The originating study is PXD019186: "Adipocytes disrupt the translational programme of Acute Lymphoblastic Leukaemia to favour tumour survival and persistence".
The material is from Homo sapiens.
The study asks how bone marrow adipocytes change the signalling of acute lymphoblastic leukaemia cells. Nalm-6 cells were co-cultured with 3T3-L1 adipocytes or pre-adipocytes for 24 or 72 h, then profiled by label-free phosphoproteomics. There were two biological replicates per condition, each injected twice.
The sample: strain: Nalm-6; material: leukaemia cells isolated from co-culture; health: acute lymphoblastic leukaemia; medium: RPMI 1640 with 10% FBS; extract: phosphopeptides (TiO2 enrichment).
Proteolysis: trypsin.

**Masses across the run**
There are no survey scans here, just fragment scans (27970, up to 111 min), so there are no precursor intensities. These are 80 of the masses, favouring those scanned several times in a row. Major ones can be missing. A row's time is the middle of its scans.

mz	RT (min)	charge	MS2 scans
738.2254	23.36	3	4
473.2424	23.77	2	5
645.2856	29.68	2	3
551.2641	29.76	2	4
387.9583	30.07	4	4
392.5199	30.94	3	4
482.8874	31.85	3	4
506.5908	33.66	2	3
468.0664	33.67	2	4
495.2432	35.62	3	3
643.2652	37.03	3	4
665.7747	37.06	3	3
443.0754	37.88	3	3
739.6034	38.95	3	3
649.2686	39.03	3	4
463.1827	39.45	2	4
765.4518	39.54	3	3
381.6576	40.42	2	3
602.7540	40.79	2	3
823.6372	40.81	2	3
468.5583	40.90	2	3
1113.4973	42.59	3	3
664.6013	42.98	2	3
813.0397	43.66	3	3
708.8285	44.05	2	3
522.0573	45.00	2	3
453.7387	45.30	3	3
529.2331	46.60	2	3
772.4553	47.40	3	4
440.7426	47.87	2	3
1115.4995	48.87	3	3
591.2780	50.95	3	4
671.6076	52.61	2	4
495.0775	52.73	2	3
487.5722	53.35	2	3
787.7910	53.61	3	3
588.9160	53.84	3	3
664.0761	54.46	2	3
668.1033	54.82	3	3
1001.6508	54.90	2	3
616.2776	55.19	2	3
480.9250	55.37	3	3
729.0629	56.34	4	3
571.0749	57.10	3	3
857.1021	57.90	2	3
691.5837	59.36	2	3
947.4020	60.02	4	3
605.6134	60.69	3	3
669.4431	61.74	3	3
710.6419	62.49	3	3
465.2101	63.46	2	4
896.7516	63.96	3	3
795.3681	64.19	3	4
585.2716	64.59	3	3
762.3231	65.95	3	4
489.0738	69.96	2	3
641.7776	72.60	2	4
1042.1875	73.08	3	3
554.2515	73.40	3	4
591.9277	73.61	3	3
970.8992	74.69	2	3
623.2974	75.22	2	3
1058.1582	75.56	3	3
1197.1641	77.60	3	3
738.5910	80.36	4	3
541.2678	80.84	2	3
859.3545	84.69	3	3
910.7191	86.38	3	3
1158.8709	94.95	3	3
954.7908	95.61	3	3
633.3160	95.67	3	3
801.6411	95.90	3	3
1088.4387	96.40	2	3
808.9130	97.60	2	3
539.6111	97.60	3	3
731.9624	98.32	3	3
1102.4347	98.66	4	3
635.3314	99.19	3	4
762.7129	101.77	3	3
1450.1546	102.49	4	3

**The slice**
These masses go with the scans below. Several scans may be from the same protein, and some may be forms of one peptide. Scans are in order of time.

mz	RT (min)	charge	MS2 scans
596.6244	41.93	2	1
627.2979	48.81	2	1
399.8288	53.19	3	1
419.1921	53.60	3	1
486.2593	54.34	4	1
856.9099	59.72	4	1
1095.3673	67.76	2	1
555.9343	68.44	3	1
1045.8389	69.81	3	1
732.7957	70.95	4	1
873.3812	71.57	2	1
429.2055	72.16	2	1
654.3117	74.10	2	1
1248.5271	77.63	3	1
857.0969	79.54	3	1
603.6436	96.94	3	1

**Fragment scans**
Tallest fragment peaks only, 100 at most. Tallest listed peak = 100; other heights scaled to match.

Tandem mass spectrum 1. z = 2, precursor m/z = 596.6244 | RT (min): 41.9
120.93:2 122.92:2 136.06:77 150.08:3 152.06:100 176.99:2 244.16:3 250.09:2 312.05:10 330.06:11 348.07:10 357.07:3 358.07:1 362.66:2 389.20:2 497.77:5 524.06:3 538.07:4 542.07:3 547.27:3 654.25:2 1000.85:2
Assignments: nothing assigned
Best match: no peptide assigned

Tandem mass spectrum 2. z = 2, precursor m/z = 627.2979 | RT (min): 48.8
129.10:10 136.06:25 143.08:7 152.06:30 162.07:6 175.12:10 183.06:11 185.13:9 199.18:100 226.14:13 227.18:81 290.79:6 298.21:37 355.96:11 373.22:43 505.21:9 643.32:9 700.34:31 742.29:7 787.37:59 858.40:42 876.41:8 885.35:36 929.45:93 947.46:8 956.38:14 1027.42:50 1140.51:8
Assignments:
ion	m/z
internal AA	143.08
y1	175.12
internal LA	185.13
a2	199.18
b2	227.18
b3	298.21
y3	373.22
y10-18(2+)	505.21
y6-98	643.32
y7-98	700.34
y8-98	787.37
y9-98	858.40
y8	885.35
y10-98	929.45
y9	956.38
y10	1027.42
y11	1140.51
Best match: LLAASGSNS[+79.9663]PTR, moderate; alternatively LLAASGS[+79.9663]NSPTR, very low
From: CREB/ATF bZIP transcription factor (CREBZF, Q9NS37)

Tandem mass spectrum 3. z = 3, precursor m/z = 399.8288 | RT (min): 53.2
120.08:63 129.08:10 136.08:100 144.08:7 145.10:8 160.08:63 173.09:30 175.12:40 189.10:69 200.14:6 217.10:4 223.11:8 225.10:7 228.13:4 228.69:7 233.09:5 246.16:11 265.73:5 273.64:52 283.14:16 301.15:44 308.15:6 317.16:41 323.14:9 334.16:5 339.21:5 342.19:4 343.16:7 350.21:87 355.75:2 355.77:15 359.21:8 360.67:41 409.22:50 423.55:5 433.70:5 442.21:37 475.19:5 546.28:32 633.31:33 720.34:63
Assignments:
ion	m/z
imm(F)	120.08
imm(Y)	136.08
y1	175.12
b2-98	217.10
internal SH	225.10
y2	246.16
y4(2+)	273.64
y5-18(2+)	308.15
y5(2+)	317.16
y6(2+)	360.67
y3	409.22
y7-17(2+)	433.70
y7(2+)	442.21
internal YSSH	475.19
y4	546.28
y5	633.31
y6	720.34
Best match: S[+79.9663]FYSSHYAR, very high
From: Periphilin-1 (PPHLN1, Q8NEY8)

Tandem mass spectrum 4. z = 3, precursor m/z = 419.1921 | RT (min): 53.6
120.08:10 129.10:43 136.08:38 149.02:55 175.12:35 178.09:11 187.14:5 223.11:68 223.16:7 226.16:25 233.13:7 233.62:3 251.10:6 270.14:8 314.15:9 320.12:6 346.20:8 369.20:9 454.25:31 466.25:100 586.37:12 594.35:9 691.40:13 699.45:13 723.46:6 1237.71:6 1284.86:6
Assignments:
ion	m/z
imm(F)	120.08
imm(Y)	136.08
y1	175.12
a2	223.11
internal PK	226.16
b2	251.10
b3-98	320.12
y6(2+)	346.20
y3	369.20
y8-98(2+)	454.25
y4	466.25
y5	594.35
y6	691.40
Best match: SYS[+79.9663]FPKPGHR, very high
From: Tyrosine-protein kinase SYK (SYK, P43405)

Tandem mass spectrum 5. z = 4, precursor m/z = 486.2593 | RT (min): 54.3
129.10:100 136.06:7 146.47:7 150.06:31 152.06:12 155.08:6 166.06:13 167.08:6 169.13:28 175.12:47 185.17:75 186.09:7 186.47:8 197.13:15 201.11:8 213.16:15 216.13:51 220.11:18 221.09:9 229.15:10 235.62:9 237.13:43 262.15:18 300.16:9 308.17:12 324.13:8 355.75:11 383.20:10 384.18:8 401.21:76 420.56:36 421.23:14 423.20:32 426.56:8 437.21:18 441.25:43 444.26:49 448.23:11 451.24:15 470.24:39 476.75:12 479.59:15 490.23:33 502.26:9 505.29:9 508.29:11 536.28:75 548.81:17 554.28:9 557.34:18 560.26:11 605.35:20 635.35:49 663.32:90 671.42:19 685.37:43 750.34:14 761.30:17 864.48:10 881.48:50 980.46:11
Assignments:
ion	m/z
internal PV-28	169.13
y1	175.12
internal LV-28	185.17
internal PV	197.13
y3(2+)	201.11
internal LV	213.16
internal SK	216.13
y4-98(2+)	235.62
b2	237.13
internal ADL	300.16
b3	308.17
internal HAD	324.13
y3-18	383.20
y3-17	384.18
y3	401.21
b4	423.20
internal HADL	437.21
y8-98(2+)	441.25
y4-98	470.24
y8(2+)	490.23
y9-98(2+)	505.29
a5	508.29
b5	536.28
y10-98(2+)	548.81
y9(2+)	554.28
y11-98(2+)	605.35
b6	635.35
y6-98	685.37
y8-98	881.48
Best match: VHADLVISKPVSKS[+79.9663]PER, very high
From: AT-rich interactive domain-containing protein 4B (ARID4B, Q4LE39)

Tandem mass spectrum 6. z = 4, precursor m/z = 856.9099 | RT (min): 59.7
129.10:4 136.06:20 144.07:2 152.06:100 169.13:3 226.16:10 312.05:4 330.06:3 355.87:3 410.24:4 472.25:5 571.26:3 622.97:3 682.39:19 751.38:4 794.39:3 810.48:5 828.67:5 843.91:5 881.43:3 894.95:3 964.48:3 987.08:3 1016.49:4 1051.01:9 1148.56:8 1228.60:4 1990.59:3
Assignments:
ion	m/z
y2-17(2+)	144.07
b2	226.16
b4-98	410.24
y4	472.25
y6	682.39
y13(2+)	751.38
y7	810.48
y15(2+)	843.91
y19(2+)	1051.01
y10	1228.60
Best match: KPTT[+79.9663]PLKTT[+79.9663]PVASQQNASSVC[+57.0215]EEKPIPAER, low; alternatively KPT[+79.9663]TPLKTT[+79.9663]PVASQQNASSVC[+57.0215]EEKPIPAER, very low; alternatively KPTT[+79.9663]PLKT[+79.9663]TPVASQQNASSVC[+57.0215]EEKPIPAER, very low; alternatively KPTTPLKT[+79.9663]T[+79.9663]PVASQQNASSVC[+57.0215]EEKPIPAER, very low
From: B-cell linker protein (BLNK, Q8WV28), if the peptide is right

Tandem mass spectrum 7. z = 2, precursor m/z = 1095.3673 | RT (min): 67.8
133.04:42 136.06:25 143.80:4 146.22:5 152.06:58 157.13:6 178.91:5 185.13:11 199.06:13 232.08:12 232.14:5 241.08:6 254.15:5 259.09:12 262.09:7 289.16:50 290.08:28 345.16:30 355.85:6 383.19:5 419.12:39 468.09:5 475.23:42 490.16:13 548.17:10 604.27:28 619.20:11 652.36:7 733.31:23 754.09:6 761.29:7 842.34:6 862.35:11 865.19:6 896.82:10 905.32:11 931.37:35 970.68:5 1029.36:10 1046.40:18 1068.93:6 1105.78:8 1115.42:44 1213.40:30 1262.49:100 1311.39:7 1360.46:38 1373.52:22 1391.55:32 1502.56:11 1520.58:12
Assignments:
ion	m/z
imm(C(cam))	133.04
a2	157.13
b2	185.13
y2	232.14
y3	289.16
b3	345.16
internal C[+57.0215]EE	419.12
y5	475.23
internal AC[+57.0215]EE	490.16
internal C[+57.0215]EEE	548.17
y6	604.27
y7	733.31
y8	862.35
y9-98	931.37
y9	1029.36
y10-98	1046.40
y11-98	1213.40
y11	1311.39
y12-98	1360.46
Best match: IAC[+57.0215]EEEFS[+79.9663]DS[+79.9663]EEEGEGGR, very high
From: Histone deacetylase 1 (HDAC1, Q13547)

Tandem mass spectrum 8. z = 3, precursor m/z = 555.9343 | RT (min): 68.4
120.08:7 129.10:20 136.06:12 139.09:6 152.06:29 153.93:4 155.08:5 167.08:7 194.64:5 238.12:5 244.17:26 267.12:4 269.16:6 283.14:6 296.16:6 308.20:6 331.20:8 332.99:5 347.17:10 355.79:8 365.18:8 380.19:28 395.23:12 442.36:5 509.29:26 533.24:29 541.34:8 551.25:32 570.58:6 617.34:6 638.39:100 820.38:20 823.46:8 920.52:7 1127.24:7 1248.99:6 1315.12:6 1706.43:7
Assignments:
ion	m/z
y1-18	129.10
internal PG	155.08
y2	244.17
internal PGQ	283.14
internal PPT	296.16
internal PPI	308.20
y3	331.20
internal PPGQ	380.19
internal PPIS	395.23
y10(2+)	509.29
y5	541.34
b6-98	551.25
y6	638.39
y9	920.52
Best match: GES[+79.9663]PPTPPGQPPISPK, moderate; alternatively GESPPT[+79.9663]PPGQPPISPK, very low
From: Phosphatidylinositol 3,4,5-trisphosphate 5-phosphatase 1 (INPP5D, Q92835)

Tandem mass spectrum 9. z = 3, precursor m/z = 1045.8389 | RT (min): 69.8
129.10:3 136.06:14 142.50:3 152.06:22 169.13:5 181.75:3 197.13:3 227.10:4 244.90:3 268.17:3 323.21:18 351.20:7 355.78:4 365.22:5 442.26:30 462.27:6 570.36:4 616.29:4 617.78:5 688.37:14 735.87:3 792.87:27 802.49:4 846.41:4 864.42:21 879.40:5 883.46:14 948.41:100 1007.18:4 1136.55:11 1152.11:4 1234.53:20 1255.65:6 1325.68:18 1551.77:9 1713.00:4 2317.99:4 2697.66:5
Assignments:
ion	m/z
y1-18	129.10
internal PVA	268.17
internal PGPV	351.20
y4	442.26
internal PPPVA	462.27
y11(2+)	617.78
y15(2+)	792.87
b9-18	846.41
b9	864.42
y8	883.46
y22(2+)	1136.55
y11	1234.53
b14	1325.68
b16	1551.77
Best match: KYGGSVGSQPPPVAPEPGPVPSS[+79.9663]PSQEPPTK, low; alternatively KYGGSVGSQPPPVAPEPGPVPS[+79.9663]SPSQEPPTK, very low
From: UBX domain-containing protein 1 (UBXN1, Q04323), if the peptide is right

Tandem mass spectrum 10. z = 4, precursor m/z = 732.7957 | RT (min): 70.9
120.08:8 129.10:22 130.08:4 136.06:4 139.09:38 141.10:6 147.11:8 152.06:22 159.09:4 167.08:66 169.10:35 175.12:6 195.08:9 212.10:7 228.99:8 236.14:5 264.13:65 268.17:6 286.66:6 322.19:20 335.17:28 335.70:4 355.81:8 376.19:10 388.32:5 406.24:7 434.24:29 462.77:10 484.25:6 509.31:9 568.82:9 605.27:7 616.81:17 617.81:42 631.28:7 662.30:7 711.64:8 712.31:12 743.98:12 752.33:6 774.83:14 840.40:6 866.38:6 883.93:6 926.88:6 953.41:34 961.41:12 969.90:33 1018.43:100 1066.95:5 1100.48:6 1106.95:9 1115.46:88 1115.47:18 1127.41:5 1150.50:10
Assignments:
ion	m/z
imm(F)	120.08
internal PA-28	141.10
b2-98	167.08
internal PA	169.10
y1	175.12
b3-98	264.13
internal PAV	268.17
b4-98	335.17
y3	376.19
b5-98	434.24
y5	605.27
y19(3+)	711.64
y6	752.33
y13(2+)	774.83
y7	866.38
y8	953.41
y17(2+)	969.90
y18(2+)	1018.43
y19(2+)	1066.95
y9	1100.48
Best match: S[+79.9663]PPAVPS[+79.9663]PPSSTDHSSHFSNFNDNSR, very high
From: Probable helicase with zinc finger domain (HELZ, P42694)

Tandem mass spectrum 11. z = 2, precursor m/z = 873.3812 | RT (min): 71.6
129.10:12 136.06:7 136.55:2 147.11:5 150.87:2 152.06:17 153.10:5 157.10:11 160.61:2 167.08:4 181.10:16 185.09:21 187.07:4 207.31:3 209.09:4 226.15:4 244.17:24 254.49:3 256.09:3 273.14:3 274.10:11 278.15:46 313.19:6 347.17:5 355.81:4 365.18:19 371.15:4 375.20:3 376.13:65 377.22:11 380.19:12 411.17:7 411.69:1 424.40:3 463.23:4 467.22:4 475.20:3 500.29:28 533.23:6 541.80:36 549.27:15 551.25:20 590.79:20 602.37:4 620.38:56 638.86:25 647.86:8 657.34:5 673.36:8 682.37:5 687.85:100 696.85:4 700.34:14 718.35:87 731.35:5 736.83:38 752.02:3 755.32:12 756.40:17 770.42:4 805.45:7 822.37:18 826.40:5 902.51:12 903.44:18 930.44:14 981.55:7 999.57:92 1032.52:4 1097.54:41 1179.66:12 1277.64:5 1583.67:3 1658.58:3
Assignments:
ion	m/z
y1-18	129.10
y1	147.11
internal SP-28	157.10
internal SP-18	167.08
internal SP	185.09
b2	187.07
y2-18	226.15
y2	244.17
b3-18	256.09
b3	274.10
y3-98	313.19
b4	371.15
internal PPT[+79.9663]	376.13
internal PPGQ	380.19
y3	411.17
y10-98(2+)	500.29
y10(2+)	549.27
b6-98	551.25
y11-98(2+)	590.79
y6-98	620.38
y13-98(2+)	687.85
y6-18	700.34
y6	718.35
y14-98(2+)	731.35
y13(2+)	736.83
y8-98	805.45
y9-98	902.51
y8	903.44
b10-98	930.44
y10-98	999.57
y10	1097.54
y12-98	1277.64
Best match: GESPPT[+79.9663]PPGQPPIS[+79.9663]PK, very high
From: Phosphatidylinositol 3,4,5-trisphosphate 5-phosphatase 1 (INPP5D, Q92835)

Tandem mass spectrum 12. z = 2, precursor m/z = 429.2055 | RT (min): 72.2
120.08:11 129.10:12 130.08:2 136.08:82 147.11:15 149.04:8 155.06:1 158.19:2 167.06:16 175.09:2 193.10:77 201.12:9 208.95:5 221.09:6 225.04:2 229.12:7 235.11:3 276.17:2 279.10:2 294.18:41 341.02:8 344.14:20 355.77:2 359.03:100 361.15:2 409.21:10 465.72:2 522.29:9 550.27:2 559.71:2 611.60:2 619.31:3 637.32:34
Assignments:
ion	m/z
imm(F)	120.08
y1-18	129.10
imm(Y)	136.08
y1	147.11
a2	201.12
b2	229.12
y2-18	276.17
y2	294.18
y3	409.21
Best match: DLYGDFK, very low
From: Neuronal membrane glycoprotein M6-a (GPM6A, P51674), if the peptide is right

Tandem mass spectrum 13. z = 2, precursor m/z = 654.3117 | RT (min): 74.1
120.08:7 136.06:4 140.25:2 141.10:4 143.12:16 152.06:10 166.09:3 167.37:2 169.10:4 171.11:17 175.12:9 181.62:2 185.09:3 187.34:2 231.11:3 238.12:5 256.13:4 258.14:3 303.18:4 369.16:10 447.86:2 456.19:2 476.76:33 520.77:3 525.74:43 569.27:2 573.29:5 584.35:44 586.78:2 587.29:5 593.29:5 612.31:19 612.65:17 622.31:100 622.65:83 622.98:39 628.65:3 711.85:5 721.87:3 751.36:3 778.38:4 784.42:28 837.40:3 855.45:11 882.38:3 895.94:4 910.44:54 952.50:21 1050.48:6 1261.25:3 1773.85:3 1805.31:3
Assignments:
ion	m/z
a2	143.12
b2	171.11
y1	175.12
internal SPA-18	238.12
internal SPA	256.13
b3	258.14
y2	303.18
y9-98(2+)	476.76
y9(2+)	525.74
y5	584.35
y6	751.36
y7-98	784.42
y8-98	855.45
y7	882.38
y9-98	952.50
y9	1050.48
Best match: GLSPAMS[+79.9663]PALQR, very high
From: Splicing factor ESS-2 homolog (ESS2, Q96DF8)

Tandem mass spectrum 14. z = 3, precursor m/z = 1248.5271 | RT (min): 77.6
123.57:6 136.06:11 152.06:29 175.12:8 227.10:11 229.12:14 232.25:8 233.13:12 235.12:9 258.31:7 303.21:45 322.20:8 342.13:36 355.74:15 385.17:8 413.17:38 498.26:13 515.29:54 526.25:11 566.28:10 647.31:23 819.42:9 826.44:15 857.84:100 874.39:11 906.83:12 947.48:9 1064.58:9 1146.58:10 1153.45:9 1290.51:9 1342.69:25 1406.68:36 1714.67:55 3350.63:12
Assignments:
ion	m/z
y1	175.12
internal PE	227.10
a2	233.13
internal PH	235.12
y2	303.21
internal PED	342.13
internal PEDA	413.17
y4	515.29
internal PEDAI	526.25
b5	566.28
b12(2+)	647.31
b8	819.42
y15-98(2+)	857.84
y7	874.39
y15(2+)	906.83
b9	947.48
y11	1290.51
b13-64	1342.69
b13	1406.68
y15-98	1714.67
Best match: M[+15.9949]LPHAPGVQM[+15.9949]QAIPEDAIPEES[+79.9663]GDEDEDDPDKR, high
From: Histone deacetylase 1 (HDAC1, Q13547)

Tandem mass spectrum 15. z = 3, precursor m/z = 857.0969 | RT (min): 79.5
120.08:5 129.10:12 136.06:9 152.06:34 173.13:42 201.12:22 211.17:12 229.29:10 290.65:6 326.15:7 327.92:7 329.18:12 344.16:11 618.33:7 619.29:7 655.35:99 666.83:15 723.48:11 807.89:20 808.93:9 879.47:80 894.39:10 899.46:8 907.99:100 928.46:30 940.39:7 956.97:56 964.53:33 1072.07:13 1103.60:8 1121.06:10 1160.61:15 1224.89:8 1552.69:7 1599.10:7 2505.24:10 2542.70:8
Assignments:
ion	m/z
a2	173.13
b2	201.12
internal QSQ-18	326.15
b3	329.18
internal QSQ	344.16
y6	655.35
y12(2+)	666.83
y17-98(2+)	879.47
y18-98(2+)	907.99
y17(2+)	928.46
y18(2+)	956.97
y19-98(2+)	964.53
y21-98(2+)	1072.07
y21(2+)	1121.06
Best match: TVQSQIGPPLTDSRPLGS[+79.9663]PPNATR, moderate; alternatively TVQSQIGPPLTDS[+79.9663]RPLGSPPNATR, very low
From: PHD finger protein 12 (PHF12, Q96QT6)

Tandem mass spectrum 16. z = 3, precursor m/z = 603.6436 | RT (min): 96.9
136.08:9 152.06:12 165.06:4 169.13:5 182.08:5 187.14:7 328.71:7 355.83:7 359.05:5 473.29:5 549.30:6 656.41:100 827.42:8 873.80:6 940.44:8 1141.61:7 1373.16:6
Assignments:
ion	m/z
a2	187.14
y6(2+)	328.71
y6	656.41
Best match: TLSADAS[+79.9663]VNTLPVVVSR, very low; alternatively TLS[+79.9663]ADASVNTLPVVVSR, very low; alternatively T[+79.9663]LSADASVNTLPVVVSR, very low; alternatively TLSADASVNT[+79.9663]LPVVVSR, very low
From: La-related protein 4B (LARP4B, Q92615), if the peptide is right

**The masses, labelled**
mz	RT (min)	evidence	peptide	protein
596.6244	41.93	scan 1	unknown	-
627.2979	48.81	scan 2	LLAASGSNS[+79.9663]PTR (site uncertain)	CREBZF
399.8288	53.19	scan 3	S[+79.9663]FYSSHYAR	PPHLN1
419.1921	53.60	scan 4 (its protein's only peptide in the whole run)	SYS[+79.9663]FPKPGHR	SYK (rests on one peptide)
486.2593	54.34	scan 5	VHADLVISKPVSKS[+79.9663]PER	ARID4B
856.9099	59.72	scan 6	KPTT[+79.9663]PLKTT[+79.9663]PVASQQNASSVC[+57.0215]EEKPIPAER (only a guess)	BLNK, if the peptide is right
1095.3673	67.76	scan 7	IAC[+57.0215]EEEFS[+79.9663]DS[+79.9663]EEEGEGGR	HDAC1
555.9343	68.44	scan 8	GES[+79.9663]PPTPPGQPPISPK (site uncertain)	INPP5D
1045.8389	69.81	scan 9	KYGGSVGSQPPPVAPEPGPVPSS[+79.9663]PSQEPPTK (only a guess)	UBXN1, if the peptide is right
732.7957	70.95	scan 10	S[+79.9663]PPAVPS[+79.9663]PPSSTDHSSHFSNFNDNSR	HELZ
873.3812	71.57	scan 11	GESPPT[+79.9663]PPGQPPIS[+79.9663]PK	INPP5D
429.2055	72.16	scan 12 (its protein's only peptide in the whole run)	DLYGDFK (only a guess)	GPM6A, if the peptide is right (rests on one peptide)
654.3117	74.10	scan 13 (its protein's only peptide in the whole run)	GLSPAMS[+79.9663]PALQR	ESS2 (rests on one peptide)
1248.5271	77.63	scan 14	M[+15.9949]LPHAPGVQM[+15.9949]QAIPEDAIPEES[+79.9663]GDEDEDDPDKR	HDAC1
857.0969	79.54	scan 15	TVQSQIGPPLTDSRPLGS[+79.9663]PPNATR (site uncertain)	PHF12
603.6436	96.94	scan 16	TLSADAS[+79.9663]VNTLPVVVSR (only a guess)	LARP4B, if the peptide is right

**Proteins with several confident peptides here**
- Scans 7 and 14: 2 peptides of Histone deacetylase 1 (HDAC1, Q13547). These scans cover residues 372-404 and 414-431 of its 482 residues.